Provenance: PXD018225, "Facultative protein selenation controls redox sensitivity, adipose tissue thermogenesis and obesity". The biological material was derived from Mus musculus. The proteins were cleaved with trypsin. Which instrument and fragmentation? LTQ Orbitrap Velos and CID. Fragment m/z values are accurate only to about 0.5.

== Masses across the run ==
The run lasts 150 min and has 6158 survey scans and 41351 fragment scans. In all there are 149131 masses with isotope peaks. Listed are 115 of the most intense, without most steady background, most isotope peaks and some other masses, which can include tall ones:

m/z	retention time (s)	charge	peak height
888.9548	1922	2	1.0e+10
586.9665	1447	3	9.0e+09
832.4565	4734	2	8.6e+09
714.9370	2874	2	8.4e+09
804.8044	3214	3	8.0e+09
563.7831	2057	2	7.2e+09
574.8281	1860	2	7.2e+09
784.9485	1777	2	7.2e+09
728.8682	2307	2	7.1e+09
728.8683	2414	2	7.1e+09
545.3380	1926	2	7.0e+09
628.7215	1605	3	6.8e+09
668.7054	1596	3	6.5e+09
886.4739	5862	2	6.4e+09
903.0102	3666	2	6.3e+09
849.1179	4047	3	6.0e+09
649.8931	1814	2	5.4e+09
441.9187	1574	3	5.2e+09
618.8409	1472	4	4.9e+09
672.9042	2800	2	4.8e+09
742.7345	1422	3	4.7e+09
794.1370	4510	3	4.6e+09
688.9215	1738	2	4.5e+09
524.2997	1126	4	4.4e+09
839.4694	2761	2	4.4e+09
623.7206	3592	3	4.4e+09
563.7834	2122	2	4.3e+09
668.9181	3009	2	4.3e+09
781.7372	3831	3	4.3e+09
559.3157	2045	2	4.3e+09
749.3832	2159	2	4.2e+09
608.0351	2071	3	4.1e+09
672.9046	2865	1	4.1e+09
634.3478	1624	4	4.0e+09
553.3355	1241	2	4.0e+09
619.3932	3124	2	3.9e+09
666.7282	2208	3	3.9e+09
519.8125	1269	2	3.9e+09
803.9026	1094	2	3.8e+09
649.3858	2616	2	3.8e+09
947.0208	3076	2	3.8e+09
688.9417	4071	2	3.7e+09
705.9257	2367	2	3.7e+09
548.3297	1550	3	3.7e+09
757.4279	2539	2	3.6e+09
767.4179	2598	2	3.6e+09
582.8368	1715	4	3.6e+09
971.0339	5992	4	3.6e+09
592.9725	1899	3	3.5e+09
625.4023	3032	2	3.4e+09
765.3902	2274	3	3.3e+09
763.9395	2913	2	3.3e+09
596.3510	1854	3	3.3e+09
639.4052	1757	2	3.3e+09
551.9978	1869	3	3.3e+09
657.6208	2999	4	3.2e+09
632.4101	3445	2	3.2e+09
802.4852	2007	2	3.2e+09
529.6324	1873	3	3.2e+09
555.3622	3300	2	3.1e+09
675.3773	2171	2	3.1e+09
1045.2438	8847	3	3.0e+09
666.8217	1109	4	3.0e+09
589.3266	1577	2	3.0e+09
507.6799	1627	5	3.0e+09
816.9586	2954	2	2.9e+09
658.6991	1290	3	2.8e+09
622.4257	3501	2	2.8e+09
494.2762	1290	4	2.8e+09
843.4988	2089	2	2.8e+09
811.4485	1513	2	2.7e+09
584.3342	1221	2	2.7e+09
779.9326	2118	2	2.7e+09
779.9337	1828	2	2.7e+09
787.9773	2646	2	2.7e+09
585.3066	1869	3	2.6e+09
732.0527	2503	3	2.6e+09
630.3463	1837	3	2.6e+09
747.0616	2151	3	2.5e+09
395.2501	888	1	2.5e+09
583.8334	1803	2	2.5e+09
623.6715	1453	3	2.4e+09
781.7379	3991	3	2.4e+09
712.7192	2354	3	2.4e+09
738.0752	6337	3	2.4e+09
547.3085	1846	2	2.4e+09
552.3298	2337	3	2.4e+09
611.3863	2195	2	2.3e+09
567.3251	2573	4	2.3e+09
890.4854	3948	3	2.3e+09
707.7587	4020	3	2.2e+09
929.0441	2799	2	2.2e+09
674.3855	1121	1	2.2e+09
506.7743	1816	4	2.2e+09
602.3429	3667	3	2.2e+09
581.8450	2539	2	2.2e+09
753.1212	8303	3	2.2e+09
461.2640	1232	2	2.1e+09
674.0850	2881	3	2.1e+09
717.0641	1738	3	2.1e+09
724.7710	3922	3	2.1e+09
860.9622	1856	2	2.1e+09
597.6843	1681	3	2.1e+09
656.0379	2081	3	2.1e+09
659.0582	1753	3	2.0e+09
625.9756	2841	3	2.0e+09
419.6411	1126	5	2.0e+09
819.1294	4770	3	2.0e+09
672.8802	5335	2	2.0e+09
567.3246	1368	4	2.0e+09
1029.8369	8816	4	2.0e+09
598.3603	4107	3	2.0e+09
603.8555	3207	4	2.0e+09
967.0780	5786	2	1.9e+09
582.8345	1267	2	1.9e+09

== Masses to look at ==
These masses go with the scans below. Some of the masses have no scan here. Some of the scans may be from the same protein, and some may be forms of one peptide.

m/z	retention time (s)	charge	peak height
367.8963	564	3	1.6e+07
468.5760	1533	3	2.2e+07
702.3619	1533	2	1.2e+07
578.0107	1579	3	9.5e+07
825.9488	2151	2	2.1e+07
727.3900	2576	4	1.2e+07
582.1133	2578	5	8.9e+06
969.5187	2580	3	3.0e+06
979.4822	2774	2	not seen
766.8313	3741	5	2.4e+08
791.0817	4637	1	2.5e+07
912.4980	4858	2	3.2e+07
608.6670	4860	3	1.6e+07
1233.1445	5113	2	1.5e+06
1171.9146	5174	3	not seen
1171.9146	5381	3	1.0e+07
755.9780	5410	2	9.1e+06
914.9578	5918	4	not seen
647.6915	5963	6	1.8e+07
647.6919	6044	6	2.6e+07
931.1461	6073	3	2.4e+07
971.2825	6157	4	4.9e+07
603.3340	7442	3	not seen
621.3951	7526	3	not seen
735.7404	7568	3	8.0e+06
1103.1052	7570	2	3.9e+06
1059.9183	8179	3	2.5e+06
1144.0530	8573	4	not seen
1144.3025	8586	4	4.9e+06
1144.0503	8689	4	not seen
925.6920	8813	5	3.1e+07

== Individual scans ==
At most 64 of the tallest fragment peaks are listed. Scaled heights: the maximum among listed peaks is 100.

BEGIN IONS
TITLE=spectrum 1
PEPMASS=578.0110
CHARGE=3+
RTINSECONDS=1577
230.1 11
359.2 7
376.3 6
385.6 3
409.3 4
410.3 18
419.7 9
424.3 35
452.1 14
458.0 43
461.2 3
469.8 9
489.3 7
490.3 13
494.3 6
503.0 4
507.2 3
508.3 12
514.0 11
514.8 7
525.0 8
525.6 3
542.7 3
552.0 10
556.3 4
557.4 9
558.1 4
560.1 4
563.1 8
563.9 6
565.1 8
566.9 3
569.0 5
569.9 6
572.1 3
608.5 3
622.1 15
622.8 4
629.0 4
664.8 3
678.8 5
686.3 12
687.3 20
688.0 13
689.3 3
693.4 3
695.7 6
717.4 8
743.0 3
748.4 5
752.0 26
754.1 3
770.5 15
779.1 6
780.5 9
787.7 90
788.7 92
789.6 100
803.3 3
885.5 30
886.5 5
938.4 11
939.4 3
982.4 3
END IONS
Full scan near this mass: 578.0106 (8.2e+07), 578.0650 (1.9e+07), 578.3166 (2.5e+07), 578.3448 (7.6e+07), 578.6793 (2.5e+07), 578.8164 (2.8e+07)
Peptide call: [TMT6plex]-EMK[TMT6plex]PAC[Nethylmaleimide]IK[TMT6plex], probability 99%
From: Mitochondrial Rho GTPase 1 (Rhot1, Q8BG51)
Fragment annotation: 376.3 y1, 489.3 y2, 717.4 y3, 788.7 y4, 885.5 y5, 622.1 y6++, 687.3 y7++, 490.3 b2, 424.3 b3++, 508.3 b5++, 886.5 y5 13C

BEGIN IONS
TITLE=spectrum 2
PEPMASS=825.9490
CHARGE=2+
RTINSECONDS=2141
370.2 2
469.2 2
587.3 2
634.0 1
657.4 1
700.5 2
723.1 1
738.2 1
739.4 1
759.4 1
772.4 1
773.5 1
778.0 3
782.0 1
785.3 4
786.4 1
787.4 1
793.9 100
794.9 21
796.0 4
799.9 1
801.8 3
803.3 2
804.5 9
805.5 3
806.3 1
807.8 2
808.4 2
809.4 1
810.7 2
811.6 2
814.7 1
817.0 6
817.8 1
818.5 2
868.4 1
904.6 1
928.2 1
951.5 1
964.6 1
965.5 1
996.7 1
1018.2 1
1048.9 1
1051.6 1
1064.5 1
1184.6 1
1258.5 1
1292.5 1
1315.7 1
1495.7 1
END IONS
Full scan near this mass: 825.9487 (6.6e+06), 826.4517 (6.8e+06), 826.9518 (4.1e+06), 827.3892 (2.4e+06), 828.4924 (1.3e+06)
Peptide call: [TMT6plex]-TNAALGFSQM[Oxidation]LPR, probability 85%; else something unlisted, probability 15%
From: Mitochondrial inner membrane m-AAA protease component paraplegin (Spg7, Q3ULF4)
Fragment annotation: 587.3 b4, 700.5 b5, 817.0 prec-H2O++

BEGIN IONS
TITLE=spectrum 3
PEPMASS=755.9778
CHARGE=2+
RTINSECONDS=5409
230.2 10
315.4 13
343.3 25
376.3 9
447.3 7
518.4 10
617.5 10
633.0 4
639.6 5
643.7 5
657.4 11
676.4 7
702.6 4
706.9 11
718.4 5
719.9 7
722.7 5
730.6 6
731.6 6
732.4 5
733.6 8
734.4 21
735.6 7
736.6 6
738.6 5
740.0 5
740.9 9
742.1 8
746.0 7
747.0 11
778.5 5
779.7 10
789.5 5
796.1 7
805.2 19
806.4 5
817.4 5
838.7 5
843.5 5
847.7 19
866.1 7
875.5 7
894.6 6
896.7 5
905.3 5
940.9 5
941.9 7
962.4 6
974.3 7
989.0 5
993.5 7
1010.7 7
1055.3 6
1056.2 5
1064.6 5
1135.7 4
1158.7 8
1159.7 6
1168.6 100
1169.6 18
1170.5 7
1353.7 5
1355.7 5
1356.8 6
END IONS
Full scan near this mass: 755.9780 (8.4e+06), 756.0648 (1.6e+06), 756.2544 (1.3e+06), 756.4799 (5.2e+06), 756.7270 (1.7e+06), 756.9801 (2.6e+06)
Peptide call: [TMT6plex]-IPC[Nethylmaleimide]LIVAAK[TMT6plex], probability 99%
From: Mitochondrial Rho GTPase 1 (Rhot1, Q8BG51)
Fragment annotation: 376.3 y1, 447.3 y2, 518.4 y3, 617.5 y4, 730.6 y5, 1168.6 y8, 343.3 b1, 894.6 b5, 1064.6 b7, 1135.7 b8, 315.4 a1, 747.0 prec-H2O++, 1169.6 y8 13C

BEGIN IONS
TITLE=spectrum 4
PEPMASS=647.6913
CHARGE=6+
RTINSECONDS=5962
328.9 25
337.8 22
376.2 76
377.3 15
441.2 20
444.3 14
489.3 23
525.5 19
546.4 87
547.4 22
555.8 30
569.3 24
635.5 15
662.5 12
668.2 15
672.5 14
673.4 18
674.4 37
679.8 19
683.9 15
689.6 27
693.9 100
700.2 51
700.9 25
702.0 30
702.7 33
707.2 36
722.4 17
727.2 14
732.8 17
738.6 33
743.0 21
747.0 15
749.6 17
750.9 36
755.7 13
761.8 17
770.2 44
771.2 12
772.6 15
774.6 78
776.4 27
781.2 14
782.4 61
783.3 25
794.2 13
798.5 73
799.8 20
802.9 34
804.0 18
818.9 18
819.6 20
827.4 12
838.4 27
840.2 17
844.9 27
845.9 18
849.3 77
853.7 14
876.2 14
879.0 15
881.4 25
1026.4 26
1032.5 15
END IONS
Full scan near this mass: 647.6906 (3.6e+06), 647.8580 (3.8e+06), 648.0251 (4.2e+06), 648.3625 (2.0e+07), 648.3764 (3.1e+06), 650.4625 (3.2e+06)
Peptide call: [TMT6plex]-FFEEVNDPAK[TMT6plex]NDALEK[TMT6plex]VEDDTLQGLK[TMT6plex], probability 90%
From: Very long-chain specific acyl-CoA dehydrogenase, mitochondrial (Acadvl, P50544)
Fragment annotation: 376.2 y1, 489.3 y2, 546.4 y3, 674.4 y4, 337.8 y4++, 782.4 b4, 881.4 b5, 547.4 y3 13C, 783.3 b4 13C

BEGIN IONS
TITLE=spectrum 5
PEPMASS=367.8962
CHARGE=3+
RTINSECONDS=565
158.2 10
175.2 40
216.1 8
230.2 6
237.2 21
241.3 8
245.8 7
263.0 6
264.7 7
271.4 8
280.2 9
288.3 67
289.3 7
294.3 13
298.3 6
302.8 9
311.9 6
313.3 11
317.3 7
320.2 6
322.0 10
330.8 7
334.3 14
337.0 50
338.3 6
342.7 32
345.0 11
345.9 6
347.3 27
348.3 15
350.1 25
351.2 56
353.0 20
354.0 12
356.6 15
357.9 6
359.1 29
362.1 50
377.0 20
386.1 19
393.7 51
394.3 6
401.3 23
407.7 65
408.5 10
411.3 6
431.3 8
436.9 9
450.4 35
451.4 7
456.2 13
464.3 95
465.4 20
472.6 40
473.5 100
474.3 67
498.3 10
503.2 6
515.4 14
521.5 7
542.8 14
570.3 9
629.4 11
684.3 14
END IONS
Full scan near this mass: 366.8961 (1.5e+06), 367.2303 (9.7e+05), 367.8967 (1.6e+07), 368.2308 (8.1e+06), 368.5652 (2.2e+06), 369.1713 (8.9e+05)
Peptide call: [TMT6plex]-SRNNILR, probability 99%
From: Isocitrate dehydrogenase [NAD] subunit gamma 1, mitochondrial (Idh3g, P70404)
Fragment annotation: 175.2 y1, 288.3 y2, 401.3 y3, 515.4 y4, 629.4 y5, 393.7 y6++, 317.3 b1, 473.5 b2, 237.2 b2++, 294.3 b3++, 351.2 b4++, 407.7 b5++, 464.3 b6++, 158.2 y1-NH3, 498.3 y4-NH3, 362.1 prec-H2O+++

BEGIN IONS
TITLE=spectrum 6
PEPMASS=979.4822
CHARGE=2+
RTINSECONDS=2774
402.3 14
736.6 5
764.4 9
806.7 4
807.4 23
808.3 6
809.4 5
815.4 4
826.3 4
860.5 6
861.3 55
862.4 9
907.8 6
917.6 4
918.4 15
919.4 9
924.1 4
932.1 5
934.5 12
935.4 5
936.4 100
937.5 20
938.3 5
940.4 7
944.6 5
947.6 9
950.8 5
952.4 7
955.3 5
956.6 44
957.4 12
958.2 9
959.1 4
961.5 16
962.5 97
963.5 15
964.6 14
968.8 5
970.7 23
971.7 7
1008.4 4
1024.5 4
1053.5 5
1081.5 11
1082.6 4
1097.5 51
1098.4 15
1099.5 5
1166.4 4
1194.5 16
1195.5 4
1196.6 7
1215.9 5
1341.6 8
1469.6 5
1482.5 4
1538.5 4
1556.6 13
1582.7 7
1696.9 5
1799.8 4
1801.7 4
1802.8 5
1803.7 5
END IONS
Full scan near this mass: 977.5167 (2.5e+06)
Peptide call: [TMT6plex]-GDQS[Formyl]TDYGIFQINSR, probability 65%; else [TMT6plex]-GDQST[Formyl]DYGIFQINSR, probability 20%
From: Lysozyme C-2 (Lyz2, P08905)
Fragment annotation, assuming the first: 764.4 y6, 934.5 y8, 1097.5 y9, 1556.6 y13, 402.3 b2, 861.3 b6, 1024.5 b7, 1081.5 b8, 1194.5 b9, 1341.6 b10, 1469.6 b11, 1582.7 b12, 1696.9 b13, 860.5 y7-NH3, 917.6 y8-NH3, 1053.5 a8, 970.7 prec-H2O++, 862.4 b6 13C, 935.4 y8 13C, 1082.6 b8 13C, 1098.4 y9 13C

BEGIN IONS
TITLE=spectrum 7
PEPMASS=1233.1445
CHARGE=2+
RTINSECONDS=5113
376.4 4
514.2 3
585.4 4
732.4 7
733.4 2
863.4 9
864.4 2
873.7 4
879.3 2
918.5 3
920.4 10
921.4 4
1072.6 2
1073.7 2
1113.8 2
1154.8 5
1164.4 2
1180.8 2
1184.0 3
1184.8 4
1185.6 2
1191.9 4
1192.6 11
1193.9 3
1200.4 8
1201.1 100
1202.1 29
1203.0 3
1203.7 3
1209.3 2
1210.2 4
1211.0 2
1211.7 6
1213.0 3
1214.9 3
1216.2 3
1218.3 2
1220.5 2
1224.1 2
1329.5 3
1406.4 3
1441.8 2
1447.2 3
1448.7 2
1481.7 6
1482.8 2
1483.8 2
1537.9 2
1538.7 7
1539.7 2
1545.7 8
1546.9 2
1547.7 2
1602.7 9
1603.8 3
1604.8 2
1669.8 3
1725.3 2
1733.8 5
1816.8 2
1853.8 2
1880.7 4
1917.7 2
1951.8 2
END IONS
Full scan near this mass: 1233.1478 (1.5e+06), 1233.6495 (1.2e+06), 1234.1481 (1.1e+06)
Peptide call: [TMT6plex]-NGIAFMGPPSQAM[Oxidation]WALGDK[TMT6plex], probability 99%
From: Acetyl-CoA carboxylase 1 (Acaca, Q5SWU9)
Fragment annotation: 376.4 y1, 918.5 y6, 1545.7 y12, 1602.7 y13, 1880.7 y15, 1951.8 y16, 514.2 b3, 585.4 b4, 863.4 b6, 920.4 b7, 1201.1 b10, 1329.5 b11, 1224.1 prec-H2O++, 864.4 b6 13C, 921.4 b7 13C, 1202.1 b10 13C, 1546.9 y12 13C, 1603.8 y13 13C

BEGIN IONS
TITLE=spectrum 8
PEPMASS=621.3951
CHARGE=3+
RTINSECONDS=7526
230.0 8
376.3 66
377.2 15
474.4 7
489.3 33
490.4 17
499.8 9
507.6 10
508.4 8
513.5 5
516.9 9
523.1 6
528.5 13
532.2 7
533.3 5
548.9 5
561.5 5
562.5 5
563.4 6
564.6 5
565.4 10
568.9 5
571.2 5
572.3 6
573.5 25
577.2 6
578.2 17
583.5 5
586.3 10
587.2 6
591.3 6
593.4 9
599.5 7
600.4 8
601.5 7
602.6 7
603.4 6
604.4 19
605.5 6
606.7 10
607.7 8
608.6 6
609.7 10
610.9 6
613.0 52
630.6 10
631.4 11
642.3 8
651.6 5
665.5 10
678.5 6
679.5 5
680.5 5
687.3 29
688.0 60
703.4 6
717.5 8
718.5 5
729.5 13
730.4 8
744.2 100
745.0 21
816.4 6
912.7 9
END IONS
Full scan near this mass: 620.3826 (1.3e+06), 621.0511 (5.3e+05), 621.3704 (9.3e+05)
Peptide call: none found

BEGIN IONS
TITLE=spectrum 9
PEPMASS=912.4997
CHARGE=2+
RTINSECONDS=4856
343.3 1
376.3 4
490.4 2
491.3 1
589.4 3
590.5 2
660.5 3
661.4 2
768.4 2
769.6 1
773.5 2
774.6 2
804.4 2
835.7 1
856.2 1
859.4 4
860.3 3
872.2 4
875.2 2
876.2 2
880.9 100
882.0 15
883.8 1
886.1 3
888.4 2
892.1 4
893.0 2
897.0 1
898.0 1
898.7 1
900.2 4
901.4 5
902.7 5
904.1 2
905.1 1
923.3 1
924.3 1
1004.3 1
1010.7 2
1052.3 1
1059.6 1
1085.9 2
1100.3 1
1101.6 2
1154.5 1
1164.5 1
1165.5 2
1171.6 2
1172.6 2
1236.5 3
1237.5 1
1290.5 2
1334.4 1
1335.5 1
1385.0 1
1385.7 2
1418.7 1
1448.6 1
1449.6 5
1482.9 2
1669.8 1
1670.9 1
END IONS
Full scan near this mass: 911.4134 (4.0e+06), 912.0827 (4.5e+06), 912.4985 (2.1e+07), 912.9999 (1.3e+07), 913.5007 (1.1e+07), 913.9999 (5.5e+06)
Peptide call: [TMT6plex]-LFVALQGC[Nethylmaleimide]M[Oxidation]DK[TMT6plex], probability 90%
From: Very long-chain specific acyl-CoA dehydrogenase, mitochondrial (Acadvl, P50544)
Fragment annotation: 376.3 y1, 490.4 b2, 589.4 b3, 660.5 b4, 773.5 b5, 661.4 b4 13C

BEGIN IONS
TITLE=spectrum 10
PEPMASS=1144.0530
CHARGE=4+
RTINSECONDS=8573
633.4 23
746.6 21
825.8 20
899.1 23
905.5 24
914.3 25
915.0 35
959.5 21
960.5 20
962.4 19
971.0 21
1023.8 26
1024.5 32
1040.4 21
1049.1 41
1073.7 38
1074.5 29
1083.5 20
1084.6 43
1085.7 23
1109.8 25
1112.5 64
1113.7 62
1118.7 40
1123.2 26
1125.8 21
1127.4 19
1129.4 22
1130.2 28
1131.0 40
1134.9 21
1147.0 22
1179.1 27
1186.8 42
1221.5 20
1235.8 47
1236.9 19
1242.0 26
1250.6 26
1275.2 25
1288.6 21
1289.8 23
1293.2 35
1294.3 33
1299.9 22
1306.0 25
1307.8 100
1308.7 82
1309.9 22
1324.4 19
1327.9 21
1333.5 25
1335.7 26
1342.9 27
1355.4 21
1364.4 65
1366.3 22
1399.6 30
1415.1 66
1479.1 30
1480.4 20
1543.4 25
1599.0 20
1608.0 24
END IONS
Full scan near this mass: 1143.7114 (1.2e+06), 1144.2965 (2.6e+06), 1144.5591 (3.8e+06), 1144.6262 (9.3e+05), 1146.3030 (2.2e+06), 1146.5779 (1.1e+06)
Peptide call: [TMT6plex]-STSMSGFSNTEEEQTLNQLLVEMDGMGTTDHVIVLASTNR at M+1, probability 60%; else [TMT6plex]-STSMSGFSN[Deamidated]TEEEQTLNQLLVEMDGMGTTDHVIVLASTNR, probability 25%; else [TMT6plex]-STSMSGFSNTEEEQTLN[Deamidated]QLLVEMDGMGTTDHVIVLASTNR, probability 5%; else something unlisted, probability 10%
From: Mitochondrial inner membrane m-AAA protease component paraplegin (Spg7, Q3ULF4)
Fragment annotation, assuming the first: 1109.8 y10, 959.5 y18++, 1073.7 y20++, 1130.2 y21++, 1186.8 y22++, 1250.6 y23++, 1307.8 y24++, 1364.4 y25++, 1415.1 y26++, 1479.1 y27++, 1543.4 y28++, 1608.0 y29++

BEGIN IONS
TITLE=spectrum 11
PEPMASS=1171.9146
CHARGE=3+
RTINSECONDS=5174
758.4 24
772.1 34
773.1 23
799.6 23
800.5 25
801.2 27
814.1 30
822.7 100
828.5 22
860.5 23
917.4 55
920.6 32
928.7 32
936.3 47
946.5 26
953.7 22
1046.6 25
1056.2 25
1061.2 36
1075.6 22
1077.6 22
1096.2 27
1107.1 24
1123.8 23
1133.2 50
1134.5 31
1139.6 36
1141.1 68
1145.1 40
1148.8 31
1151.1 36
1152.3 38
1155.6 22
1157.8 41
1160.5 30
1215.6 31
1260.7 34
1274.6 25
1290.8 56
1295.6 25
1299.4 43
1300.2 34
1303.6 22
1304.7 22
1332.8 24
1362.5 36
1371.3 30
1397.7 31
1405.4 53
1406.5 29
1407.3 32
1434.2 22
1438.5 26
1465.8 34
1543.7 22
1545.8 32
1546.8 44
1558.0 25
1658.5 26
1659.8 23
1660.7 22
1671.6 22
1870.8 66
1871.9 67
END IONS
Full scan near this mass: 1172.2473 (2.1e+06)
Peptide call: [TMT6plex]-AVLASMDNENMHTPDIGGQGTTSQ[Deamidated]AIQDIIR, probability 50%; else [TMT6plex]-AVLASMDNENMHTPDIGGQGTTSQAIQ[Deamidated]DIIR, probability 30%; else something unlisted, probability 20%
From: Isocitrate dehydrogenase [NAD] subunit gamma 1, mitochondrial (Idh3g, P70404), if the peptide is right
Fragment annotation, assuming the first: 828.5 y7, 1303.6 y12, 1545.8 y15, 1870.8 y18, 936.3 y18++, 1299.4 y24++, 1465.8 y27++, 1558.0 y29++, 917.4 b7, 1160.5 b9, 1274.6 b10, 1405.4 b11, 772.1 b12++, 928.7 b15++, 1134.5 b20++, 1304.7 y12 13C, 1406.5 b11 13C, 1871.9 y18 13C

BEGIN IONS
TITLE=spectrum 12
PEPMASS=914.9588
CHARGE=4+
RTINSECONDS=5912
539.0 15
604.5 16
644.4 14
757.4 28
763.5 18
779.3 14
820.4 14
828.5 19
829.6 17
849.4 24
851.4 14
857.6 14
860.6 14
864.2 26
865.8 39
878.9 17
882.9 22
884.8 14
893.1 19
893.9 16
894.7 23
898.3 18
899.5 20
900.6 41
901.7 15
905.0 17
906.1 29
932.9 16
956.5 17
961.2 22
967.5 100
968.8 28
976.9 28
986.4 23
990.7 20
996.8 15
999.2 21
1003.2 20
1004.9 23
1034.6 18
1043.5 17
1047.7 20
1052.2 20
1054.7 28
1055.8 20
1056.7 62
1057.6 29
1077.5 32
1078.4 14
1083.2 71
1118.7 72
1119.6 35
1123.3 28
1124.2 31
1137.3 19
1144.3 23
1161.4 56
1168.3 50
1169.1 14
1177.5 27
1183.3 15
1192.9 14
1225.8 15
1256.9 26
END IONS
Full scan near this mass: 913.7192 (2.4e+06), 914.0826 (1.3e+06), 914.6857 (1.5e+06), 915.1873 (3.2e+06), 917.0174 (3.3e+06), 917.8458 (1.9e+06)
Peptide call: K[TMT6plex]AVLASM[Oxidation]DNENMHTPDIGGQGTTSQAIQDIIR, probability 35%; else K[TMT6plex]AVLASMDNENM[Oxidation]HTPDIGGQGTTSQAIQDIIR, probability 25%; else [TMT6plex]-KAVLASM[Oxidation]DNENMHTPDIGGQGTTSQAIQDIIR, probability 10%; else something unlisted, probability 30%
From: Isocitrate dehydrogenase [NAD] subunit gamma 1, mitochondrial (Idh3g, P70404), if the peptide is right
Fragment annotation, assuming the first: 644.4 y5, 757.4 y6, 828.5 y7, 956.5 y8, 1054.7 y20++, 894.7 b14++, 967.5 b26+++, 1124.2 b30+++, 1043.5 y9 or b8-H2O

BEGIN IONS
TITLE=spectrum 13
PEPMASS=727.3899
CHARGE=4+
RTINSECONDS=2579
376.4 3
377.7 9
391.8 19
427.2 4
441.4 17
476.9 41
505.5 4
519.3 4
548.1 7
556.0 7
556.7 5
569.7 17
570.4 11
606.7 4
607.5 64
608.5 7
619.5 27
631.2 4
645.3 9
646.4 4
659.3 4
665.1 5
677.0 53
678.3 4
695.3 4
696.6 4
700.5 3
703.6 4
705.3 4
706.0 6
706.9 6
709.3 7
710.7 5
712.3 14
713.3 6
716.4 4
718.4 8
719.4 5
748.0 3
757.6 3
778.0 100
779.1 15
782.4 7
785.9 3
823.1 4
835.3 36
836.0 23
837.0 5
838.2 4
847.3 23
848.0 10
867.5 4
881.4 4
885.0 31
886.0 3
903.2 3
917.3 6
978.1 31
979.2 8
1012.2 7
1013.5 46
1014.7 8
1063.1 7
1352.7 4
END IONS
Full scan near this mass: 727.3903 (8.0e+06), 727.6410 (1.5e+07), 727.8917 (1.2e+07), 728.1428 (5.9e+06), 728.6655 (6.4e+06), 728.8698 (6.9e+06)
Peptide call: [TMT6plex]-HMFHVAWVDPEDPYK[TMT6plex]GYK[TMT6plex], probability 99%
From: Acetyl-CoA carboxylase 1 (Acaca, Q5SWU9)
Fragment annotation: 376.4 y1, 607.5 y6++, 778.0 y9++, 835.3 y10++, 885.0 y11++, 978.1 y12++, 1013.5 y13++, 1063.1 y14++, 645.3 b3, 782.4 b4, 391.8 b4++, 881.4 b5, 441.4 b5++, 476.9 b6++, 569.7 b7++, 619.5 b8++, 1352.7 b9, 677.0 b9++, 847.3 b12++, 646.4 b3 13C

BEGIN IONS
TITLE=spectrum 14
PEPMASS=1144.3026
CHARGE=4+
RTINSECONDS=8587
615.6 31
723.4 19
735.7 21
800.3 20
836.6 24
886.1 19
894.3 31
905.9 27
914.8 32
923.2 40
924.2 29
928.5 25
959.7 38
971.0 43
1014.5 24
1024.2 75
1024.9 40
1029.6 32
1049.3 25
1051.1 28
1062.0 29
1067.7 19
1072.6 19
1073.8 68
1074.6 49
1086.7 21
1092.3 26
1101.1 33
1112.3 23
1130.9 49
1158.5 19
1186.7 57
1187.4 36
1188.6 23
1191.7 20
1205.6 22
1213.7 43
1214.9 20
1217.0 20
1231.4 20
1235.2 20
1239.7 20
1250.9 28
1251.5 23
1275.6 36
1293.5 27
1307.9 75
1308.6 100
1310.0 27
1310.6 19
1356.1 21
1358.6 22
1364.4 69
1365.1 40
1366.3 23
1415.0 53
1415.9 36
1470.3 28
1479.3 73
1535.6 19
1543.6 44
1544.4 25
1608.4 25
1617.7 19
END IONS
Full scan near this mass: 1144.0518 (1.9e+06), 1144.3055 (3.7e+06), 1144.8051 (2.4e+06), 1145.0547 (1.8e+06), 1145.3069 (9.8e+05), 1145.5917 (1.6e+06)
Peptide call: [TMT6plex]-STSMSGFSNTEEEQTLNQLLVEMDGMGTTDHVIVLASTNR at M+2, probability 30%; else [TMT6plex]-STSMSGFSNTEEEQTLN[Deamidated]QLLVEMDGMGTTDHVIVLASTNR at M+1, probability 20%; else [TMT6plex]-STSMSGFSNTEEEQTLNQLLVEMDGMGTTDHVIVLASTN[Deamidated]R at M+1, probability 15%; else [TMT6plex]-STSMSGFSN[Deamidated]TEEEQTLNQLLVEMDGMGTTDHVIVLASTNR at M+1, probability 15%; else something unlisted, probability 20%
From: Mitochondrial inner membrane m-AAA protease component paraplegin (Spg7, Q3ULF4), if the peptide is right
Fragment annotation, assuming the first: 836.6 y16++, 959.7 y18++, 1024.2 y19++, 1073.8 y20++, 1186.7 y22++, 1250.9 y23++, 1307.9 y24++, 1364.4 y25++, 1415.0 y26++, 1543.6 y28++, 1029.6 y28+++, 723.4 b5, 1014.5 b8, 1358.6 b11

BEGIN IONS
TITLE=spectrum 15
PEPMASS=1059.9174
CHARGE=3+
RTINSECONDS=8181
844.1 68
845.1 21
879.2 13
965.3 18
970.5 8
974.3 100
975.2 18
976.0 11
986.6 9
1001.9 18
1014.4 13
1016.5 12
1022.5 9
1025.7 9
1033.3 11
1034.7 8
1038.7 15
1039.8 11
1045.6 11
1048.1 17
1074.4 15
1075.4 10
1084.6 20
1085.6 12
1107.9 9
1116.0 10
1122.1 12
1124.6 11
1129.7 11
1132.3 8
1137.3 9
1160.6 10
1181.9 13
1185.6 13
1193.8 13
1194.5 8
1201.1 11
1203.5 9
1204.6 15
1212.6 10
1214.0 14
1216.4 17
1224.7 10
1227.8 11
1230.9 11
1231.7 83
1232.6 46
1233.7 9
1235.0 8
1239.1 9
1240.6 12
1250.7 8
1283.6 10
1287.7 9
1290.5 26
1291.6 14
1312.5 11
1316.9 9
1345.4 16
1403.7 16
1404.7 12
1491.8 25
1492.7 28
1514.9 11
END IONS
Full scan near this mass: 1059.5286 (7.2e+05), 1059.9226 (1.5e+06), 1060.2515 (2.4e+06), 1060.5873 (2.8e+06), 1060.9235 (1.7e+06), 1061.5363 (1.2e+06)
Peptide call: [TMT6plex]-GQLTIDQVFPYPSVLSEE[Dehydrated]QAQFLK[TMT6plex], probability 30%; else [TMT6plex]-GQLTIDQVFPYPSVLSE[Dehydrated]EQAQFLK[TMT6plex], probability 5%; else something unlisted, probability 65%
From: Very long-chain specific acyl-CoA dehydrogenase, mitochondrial (Acadvl, P50544), if the peptide is right
Fragment annotation, assuming the first: 1290.5 y9, 1403.7 y10, 844.1 y13++, 974.3 y15++, 1084.6 b8, 1231.7 b9, 1491.8 b11, 1345.4 b22++, 1185.6 y8-H2O, 1085.6 b8 13C, 1232.6 b9 13C, 1291.6 y9 13C, 1404.7 y10 13C, 1492.7 b11 13C

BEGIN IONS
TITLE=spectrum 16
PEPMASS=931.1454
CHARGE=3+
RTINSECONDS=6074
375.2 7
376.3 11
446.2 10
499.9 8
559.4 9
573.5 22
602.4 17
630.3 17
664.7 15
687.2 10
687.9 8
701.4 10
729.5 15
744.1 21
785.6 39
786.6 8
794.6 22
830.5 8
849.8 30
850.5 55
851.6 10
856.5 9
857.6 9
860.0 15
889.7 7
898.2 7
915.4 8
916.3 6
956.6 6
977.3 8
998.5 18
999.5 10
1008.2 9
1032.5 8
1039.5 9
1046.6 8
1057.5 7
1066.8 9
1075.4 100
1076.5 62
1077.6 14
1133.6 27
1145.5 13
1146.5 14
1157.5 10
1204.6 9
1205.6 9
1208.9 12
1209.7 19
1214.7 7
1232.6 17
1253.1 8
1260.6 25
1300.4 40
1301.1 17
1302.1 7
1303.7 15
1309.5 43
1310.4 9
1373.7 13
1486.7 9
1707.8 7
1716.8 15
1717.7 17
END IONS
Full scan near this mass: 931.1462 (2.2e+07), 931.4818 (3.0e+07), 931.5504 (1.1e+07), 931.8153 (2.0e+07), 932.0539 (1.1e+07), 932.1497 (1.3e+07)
Peptide call: [TMT6plex]-VASGQALAAFC[Nethylmaleimide]LTEPSSGSDVASIR, probability 90%
From: Very long-chain specific acyl-CoA dehydrogenase, mitochondrial (Acadvl, P50544)
Fragment annotation: 375.2 y3, 446.2 y4, 1075.4 y11, 1204.6 y12, 856.5 b7, 998.5 b9, 499.9 b9++, 1145.5 b10, 573.5 b10++, 1373.7 b11, 1486.7 b12, 744.1 b12++, 794.6 b13++, 1716.8 b14, 1066.8 b19++, 1208.9 b22++, 1309.5 b24++, 785.6 b13-H2O++, 849.8 b14-H2O++, 1300.4 b24-H2O++, 999.5 b9 13C, 1076.5 y11 13C, 1717.7 b14 13C

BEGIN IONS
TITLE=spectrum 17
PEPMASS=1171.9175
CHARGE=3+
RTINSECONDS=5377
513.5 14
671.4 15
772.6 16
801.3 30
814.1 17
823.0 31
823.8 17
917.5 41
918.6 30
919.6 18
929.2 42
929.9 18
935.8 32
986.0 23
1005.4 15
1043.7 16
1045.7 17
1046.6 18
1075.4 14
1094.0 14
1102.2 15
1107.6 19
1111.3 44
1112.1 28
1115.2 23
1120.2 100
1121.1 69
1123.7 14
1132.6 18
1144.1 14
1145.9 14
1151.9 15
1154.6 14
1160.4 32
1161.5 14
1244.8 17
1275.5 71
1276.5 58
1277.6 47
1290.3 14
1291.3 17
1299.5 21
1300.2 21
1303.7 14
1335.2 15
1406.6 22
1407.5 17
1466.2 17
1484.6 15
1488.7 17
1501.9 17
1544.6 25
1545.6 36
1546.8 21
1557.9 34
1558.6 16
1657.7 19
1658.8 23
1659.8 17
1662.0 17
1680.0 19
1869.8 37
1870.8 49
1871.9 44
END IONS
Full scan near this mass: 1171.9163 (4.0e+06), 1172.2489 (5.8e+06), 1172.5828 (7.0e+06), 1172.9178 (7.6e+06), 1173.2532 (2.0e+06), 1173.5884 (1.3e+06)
Peptide call: [TMT6plex]-AVLASMDNEN[Deamidated]MHTPDIGGQGTTSQAIQDIIR, probability 65%; else [TMT6plex]-AVLASMDN[Deamidated]ENMHTPDIGGQGTTSQAIQDIIR, probability 25%
From: Isocitrate dehydrogenase [NAD] subunit gamma 1, mitochondrial (Idh3g, P70404)
Fragment annotation, assuming the first: 1043.7 y9, 1544.6 y15, 1657.7 y16, 1869.8 y18, 935.8 y18++, 1120.2 y21++, 1299.5 y24++, 1557.9 y29++, 671.4 b5, 917.5 b7, 1160.4 b9, 1275.5 b10, 1406.6 b11, 823.0 b13++, 929.2 b15++, 1132.6 a9, 772.6 b12++ or y15++, 918.6 b7 13C, 1161.5 b9 13C, 1276.5 b10 13C, 1407.5 b11 13C, 1658.8 y16 13C, 1870.8 y18 13C

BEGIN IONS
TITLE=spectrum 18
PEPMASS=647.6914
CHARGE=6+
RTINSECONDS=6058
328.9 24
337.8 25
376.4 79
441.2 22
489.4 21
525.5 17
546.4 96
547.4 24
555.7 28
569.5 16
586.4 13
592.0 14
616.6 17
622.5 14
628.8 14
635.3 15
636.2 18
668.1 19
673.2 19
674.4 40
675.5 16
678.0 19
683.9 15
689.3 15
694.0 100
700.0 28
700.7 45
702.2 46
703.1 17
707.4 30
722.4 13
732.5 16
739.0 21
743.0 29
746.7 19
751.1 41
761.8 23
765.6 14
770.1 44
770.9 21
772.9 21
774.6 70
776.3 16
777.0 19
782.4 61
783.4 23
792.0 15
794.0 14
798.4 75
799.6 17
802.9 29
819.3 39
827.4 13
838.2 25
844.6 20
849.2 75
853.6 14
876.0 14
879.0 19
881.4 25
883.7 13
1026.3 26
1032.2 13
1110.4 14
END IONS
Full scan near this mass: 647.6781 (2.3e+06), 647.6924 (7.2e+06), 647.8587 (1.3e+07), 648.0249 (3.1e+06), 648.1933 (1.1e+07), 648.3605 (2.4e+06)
The same precursor as scan 4, but 2 min later. The peaks in common include that scan's b4, b5, y1, y2, y3, y4 and y4++.
Peptide call: [TMT6plex]-FFEEVNDPAK[TMT6plex]NDALEK[TMT6plex]VEDDTLQGLK[TMT6plex], probability 90%
From: Very long-chain specific acyl-CoA dehydrogenase, mitochondrial (Acadvl, P50544)
Fragment annotation: 376.4 y1, 489.4 y2, 546.4 y3, 674.4 y4, 337.8 y4++, 782.4 b4, 881.4 b5, 1110.4 b7, 635.3 b3-H2O, 547.4 y3 13C, 675.5 y4 13C, 783.4 b4 13C

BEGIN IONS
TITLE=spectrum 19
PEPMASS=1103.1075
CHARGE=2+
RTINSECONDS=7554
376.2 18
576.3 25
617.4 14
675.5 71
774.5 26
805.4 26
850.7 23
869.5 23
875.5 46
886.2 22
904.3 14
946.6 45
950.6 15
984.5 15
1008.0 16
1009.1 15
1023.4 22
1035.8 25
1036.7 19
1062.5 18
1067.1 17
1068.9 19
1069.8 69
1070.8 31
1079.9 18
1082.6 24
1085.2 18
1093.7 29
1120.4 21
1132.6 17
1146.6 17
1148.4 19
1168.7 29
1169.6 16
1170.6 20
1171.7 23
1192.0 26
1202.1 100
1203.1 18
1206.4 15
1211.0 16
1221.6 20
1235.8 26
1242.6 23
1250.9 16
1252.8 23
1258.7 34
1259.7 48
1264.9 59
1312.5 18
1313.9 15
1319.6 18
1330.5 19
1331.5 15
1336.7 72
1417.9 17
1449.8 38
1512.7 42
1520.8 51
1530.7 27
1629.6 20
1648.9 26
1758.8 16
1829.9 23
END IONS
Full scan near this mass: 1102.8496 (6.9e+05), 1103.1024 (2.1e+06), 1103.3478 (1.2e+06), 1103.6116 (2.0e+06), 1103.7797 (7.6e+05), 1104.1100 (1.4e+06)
Peptide call: SGELAVQALDQFATVVEAK[TMT6plex], probability 99%
From: Very long-chain specific acyl-CoA dehydrogenase, mitochondrial (Acadvl, P50544)
Fragment annotation: 376.2 y1, 576.3 y3, 675.5 y4, 774.5 y5, 875.5 y6, 946.6 y7, 1093.7 y8, 1221.6 y9, 1336.7 y10, 1449.8 y11, 1520.8 y12, 1648.9 y13, 869.5 b9, 984.5 b10, 1259.7 b12, 1530.7 b15, 1758.8 b17, 1829.9 b18, 1242.6 b12-NH3, 1512.7 b15-H2O

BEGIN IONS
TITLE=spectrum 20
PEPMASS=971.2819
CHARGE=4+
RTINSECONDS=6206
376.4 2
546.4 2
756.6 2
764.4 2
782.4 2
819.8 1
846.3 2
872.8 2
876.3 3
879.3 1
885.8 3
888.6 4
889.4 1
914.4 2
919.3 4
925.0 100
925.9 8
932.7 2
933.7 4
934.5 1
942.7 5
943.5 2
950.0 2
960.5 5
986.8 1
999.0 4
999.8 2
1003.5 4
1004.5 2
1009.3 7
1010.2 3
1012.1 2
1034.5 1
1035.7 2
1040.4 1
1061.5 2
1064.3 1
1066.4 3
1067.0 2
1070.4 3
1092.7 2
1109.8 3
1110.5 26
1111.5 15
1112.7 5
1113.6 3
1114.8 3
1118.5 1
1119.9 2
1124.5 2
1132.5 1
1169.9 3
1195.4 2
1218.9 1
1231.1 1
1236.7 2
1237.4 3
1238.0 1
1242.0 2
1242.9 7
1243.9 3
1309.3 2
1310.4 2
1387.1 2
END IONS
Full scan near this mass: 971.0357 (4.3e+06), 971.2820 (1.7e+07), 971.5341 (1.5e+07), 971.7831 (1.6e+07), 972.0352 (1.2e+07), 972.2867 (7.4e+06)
Peptide call: [TMT6plex]-FFEEVNDPAK[TMT6plex]N[Deamidated]DALEK[TMT6plex]VEDDTLQGLK[TMT6plex], probability 60%; else [TMT6plex]-FFEEVN[Deamidated]DPAK[TMT6plex]NDALEK[TMT6plex]VEDDTLQGLK[TMT6plex], probability 15%; else [TMT6plex]-FFEEVNDPAK[TMT6plex]NDALEK[TMT6plex]VEDDTLQ[Deamidated]GLK[TMT6plex], probability 10%; else something unlisted, probability 15%
From: Very long-chain specific acyl-CoA dehydrogenase, mitochondrial (Acadvl, P50544)
Fragment annotation, assuming the first: 376.4 y1, 888.6 y6, 1003.5 y7, 1009.3 y14++, 925.0 y19+++, 1110.5 b7, 933.7 b12++, 1309.3 b17-H2O++, 889.4 y6 13C, 1004.5 y7 13C, 1111.5 b7 13C

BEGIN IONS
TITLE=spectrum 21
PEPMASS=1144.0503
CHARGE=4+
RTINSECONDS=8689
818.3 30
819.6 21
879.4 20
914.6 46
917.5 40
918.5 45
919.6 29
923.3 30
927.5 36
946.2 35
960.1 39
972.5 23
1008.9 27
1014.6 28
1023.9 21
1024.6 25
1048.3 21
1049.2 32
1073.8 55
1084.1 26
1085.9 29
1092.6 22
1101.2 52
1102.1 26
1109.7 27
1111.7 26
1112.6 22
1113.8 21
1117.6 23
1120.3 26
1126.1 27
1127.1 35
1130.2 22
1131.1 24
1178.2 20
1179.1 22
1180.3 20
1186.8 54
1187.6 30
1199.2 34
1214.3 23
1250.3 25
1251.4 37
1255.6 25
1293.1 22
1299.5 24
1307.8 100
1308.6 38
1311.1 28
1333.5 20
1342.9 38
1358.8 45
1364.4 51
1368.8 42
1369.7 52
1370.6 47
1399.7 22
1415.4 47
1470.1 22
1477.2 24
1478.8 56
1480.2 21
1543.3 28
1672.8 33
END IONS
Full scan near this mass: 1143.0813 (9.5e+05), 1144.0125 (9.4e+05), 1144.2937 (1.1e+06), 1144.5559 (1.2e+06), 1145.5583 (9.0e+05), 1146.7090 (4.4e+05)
Peptide call: [TMT6plex]-STSMSGFSNTEEEQTLN[Deamidated]QLLVEMDGMGTTDHVIVLASTNR, probability 25%; else [TMT6plex]-STSMSGFSNTEEEQTLNQLLVEMDGMGTTDHVIVLASTNR at M+1, probability 20%; else [TMT6plex]-STSMSGFSNTEEEQTLNQ[Deamidated]LLVEMDGMGTTDHVIVLASTNR, probability 15%; else [TMT6plex]-STSMSGFSN[Deamidated]TEEEQTLNQLLVEMDGMGTTDHVIVLASTNR, probability 10%; else something unlisted, probability 30%
From: Mitochondrial inner membrane m-AAA protease component paraplegin (Spg7, Q3ULF4), if the peptide is right
Fragment annotation, assuming the first: 972.5 y9, 1109.7 y10, 1073.8 y20++, 1130.2 y21++, 1186.8 y22++, 1415.4 y26++, 1672.8 y30++, 927.5 b7, 1014.6 b8, 1358.8 b11, 1480.2 b25++, 1092.6 y10-NH3

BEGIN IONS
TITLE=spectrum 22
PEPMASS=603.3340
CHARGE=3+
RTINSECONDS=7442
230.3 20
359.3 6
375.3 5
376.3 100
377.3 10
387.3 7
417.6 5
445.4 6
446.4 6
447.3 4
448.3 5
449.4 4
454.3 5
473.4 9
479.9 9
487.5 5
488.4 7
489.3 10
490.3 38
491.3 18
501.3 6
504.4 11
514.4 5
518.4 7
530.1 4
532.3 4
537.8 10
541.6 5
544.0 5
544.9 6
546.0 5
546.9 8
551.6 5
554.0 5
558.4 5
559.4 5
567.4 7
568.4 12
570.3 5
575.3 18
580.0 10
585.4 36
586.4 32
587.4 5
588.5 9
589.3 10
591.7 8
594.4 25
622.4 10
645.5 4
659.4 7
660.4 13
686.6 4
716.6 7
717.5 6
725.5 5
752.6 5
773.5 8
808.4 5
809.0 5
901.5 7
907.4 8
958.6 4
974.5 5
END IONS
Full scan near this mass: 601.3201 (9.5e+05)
Compared with scan 9, this peptide measures about 16.00 Da lighter. The peaks in common include that scan's b2, b3, b4, b5 and y1.
Peptide call: [TMT6plex]-LFVALQGC[Nethylmaleimide]MDK[TMT6plex], probability 99%
From: Very long-chain specific acyl-CoA dehydrogenase, mitochondrial (Acadvl, P50544)
Fragment annotation: 376.3 y1, 491.3 y2, 622.4 y3, 907.4 y5, 454.3 y5++, 518.4 y6++, 490.3 b2, 589.3 b3, 660.4 b4, 773.5 b5, 387.3 b5++, 901.5 b6, 958.6 b7, 479.9 b7++, 359.3 y1-NH3, 377.3 y1 13C

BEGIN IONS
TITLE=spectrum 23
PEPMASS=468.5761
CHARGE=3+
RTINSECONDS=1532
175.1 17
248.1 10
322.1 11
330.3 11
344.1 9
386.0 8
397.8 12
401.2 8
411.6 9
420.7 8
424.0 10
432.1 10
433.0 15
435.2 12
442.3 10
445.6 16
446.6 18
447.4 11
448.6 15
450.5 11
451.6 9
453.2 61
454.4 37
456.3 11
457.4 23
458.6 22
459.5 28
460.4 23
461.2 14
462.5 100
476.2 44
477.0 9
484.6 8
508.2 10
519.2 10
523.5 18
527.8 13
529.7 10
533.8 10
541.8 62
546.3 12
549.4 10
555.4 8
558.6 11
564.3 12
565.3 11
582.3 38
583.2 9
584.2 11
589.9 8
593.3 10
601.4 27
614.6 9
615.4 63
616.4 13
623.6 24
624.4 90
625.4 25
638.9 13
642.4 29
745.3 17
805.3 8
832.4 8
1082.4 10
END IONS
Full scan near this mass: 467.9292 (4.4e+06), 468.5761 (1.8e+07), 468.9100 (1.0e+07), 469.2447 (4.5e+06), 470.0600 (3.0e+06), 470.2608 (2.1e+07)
Peptide call: [TMT6plex]-RWSYEMFR, probability 99%
From: Acetyl-CoA carboxylase 1 (Acaca, Q5SWU9)
Fragment annotation: 175.1 y1, 322.1 y2, 453.2 y3, 582.3 y4, 745.3 y5, 832.4 y6, 386.0 b1, 330.3 b3++, 411.6 b4++, 476.2 b5++, 1082.4 b6, 541.8 b6++, 615.4 b7++, 435.2 y3-H2O, 555.4 b2-NH3, 642.4 b3-NH3, 462.5 prec-H2O+++, 583.2 y4 13C

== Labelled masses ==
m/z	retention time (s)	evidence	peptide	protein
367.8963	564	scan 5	[TMT6plex]-SRNNILR	Idh3g
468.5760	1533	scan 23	[TMT6plex]-RWSYEMFR	Acaca
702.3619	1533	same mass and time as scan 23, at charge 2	[TMT6plex]-RWSYEMFR	Acaca
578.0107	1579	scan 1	[TMT6plex]-EMK[TMT6plex]PAC[Nethylmaleimide]IK[TMT6plex]	Rhot1
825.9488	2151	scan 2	[TMT6plex]-TNAALGFSQM[Oxidation]LPR	Spg7
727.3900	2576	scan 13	[TMT6plex]-HMFHVAWVDPEDPYK[TMT6plex]GYK[TMT6plex]	Acaca
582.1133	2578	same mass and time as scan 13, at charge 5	[TMT6plex]-HMFHVAWVDPEDPYK[TMT6plex]GYK[TMT6plex]	Acaca
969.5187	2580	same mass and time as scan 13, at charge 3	[TMT6plex]-HMFHVAWVDPEDPYK[TMT6plex]GYK[TMT6plex]	Acaca
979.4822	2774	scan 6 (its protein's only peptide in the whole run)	[TMT6plex]-GDQS[Formyl]TDYGIFQINSR (site uncertain)	Lyz2 (rests on one peptide)
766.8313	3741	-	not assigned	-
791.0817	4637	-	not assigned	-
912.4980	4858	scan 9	[TMT6plex]-LFVALQGC[Nethylmaleimide]M[Oxidation]DK[TMT6plex]	Acadvl
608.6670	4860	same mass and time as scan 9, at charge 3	[TMT6plex]-LFVALQGC[Nethylmaleimide]M[Oxidation]DK[TMT6plex]	Acadvl
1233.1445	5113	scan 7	[TMT6plex]-NGIAFMGPPSQAM[Oxidation]WALGDK[TMT6plex]	Acaca
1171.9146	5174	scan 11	[TMT6plex]-AVLASMDNENMHTPDIGGQGTTSQ[Deamidated]AIQDIIR (uncertain)	Idh3g, if the peptide is right
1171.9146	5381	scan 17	[TMT6plex]-AVLASMDNEN[Deamidated]MHTPDIGGQGTTSQAIQDIIR (site uncertain)	Idh3g
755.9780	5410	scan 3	[TMT6plex]-IPC[Nethylmaleimide]LIVAAK[TMT6plex]	Rhot1
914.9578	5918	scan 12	K[TMT6plex]AVLASM[Oxidation]DNENMHTPDIGGQGTTSQAIQDIIR (only a guess)	Idh3g, if the peptide is right
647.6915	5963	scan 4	[TMT6plex]-FFEEVNDPAK[TMT6plex]NDALEK[TMT6plex]VEDDTLQGLK[TMT6plex]	Acadvl
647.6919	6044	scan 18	[TMT6plex]-FFEEVNDPAK[TMT6plex]NDALEK[TMT6plex]VEDDTLQGLK[TMT6plex]	Acadvl
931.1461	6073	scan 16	[TMT6plex]-VASGQALAAFC[Nethylmaleimide]LTEPSSGSDVASIR	Acadvl
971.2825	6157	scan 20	[TMT6plex]-FFEEVNDPAK[TMT6plex]N[Deamidated]DALEK[TMT6plex]VEDDTLQGLK[TMT6plex] (site uncertain)	Acadvl
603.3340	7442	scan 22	[TMT6plex]-LFVALQGC[Nethylmaleimide]MDK[TMT6plex]	Acadvl
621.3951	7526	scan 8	not assigned	-
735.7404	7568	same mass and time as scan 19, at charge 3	SGELAVQALDQFATVVEAK[TMT6plex]	Acadvl
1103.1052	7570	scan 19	SGELAVQALDQFATVVEAK[TMT6plex]	Acadvl
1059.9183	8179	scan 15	[TMT6plex]-GQLTIDQVFPYPSVLSEE[Dehydrated]QAQFLK[TMT6plex] (only a guess)	Acadvl, if the peptide is right
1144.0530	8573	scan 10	[TMT6plex]-STSMSGFSNTEEEQTLNQLLVEMDGMGTTDHVIVLASTNR at M+1 (uncertain)	Spg7
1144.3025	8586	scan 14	[TMT6plex]-STSMSGFSNTEEEQTLNQLLVEMDGMGTTDHVIVLASTNR at M+2 (only a guess)	Spg7, if the peptide is right
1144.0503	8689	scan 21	[TMT6plex]-STSMSGFSNTEEEQTLN[Deamidated]QLLVEMDGMGTTDHVIVLASTNR (only a guess)	Spg7, if the peptide is right
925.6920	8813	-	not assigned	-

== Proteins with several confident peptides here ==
- Scans 1 and 3: 2 peptides of Mitochondrial Rho GTPase 1 (Rhot1, Q8BG51). These scans cover residues 193-200 and 533-541 of its 631 residues.
- Scans 2 and 10: 2 peptides of Mitochondrial inner membrane m-AAA protease component paraplegin (Spg7, Q3ULF4). These scans cover residues 418-457 and 600-612 of its 781 residues. Scans 14 and 21 may belong here too.
- Scans 4, 9, 16, 18, 19, 20 and 22: 4 peptides of Very long-chain specific acyl-CoA dehydrogenase, mitochondrial (Acadvl, P50544). These scans cover residues 113-138, 206-230, 471-481 and 533-551 of its 656 residues. Scan 15 may belong here too.
- Scans 5 and 17: 2 peptides of Isocitrate dehydrogenase [NAD] subunit gamma 1, mitochondrial (Idh3g, P70404). These scans cover residues 130-136 and 351-381 of its 393 residues. Scans 11 and 12 may belong here too.
- Scans 7, 13 and 23: 3 peptides of Acetyl-CoA carboxylase 1 (Acaca, Q5SWU9). These scans cover residues 138-145, 224-242 and 1731-1748 of its 2345 residues.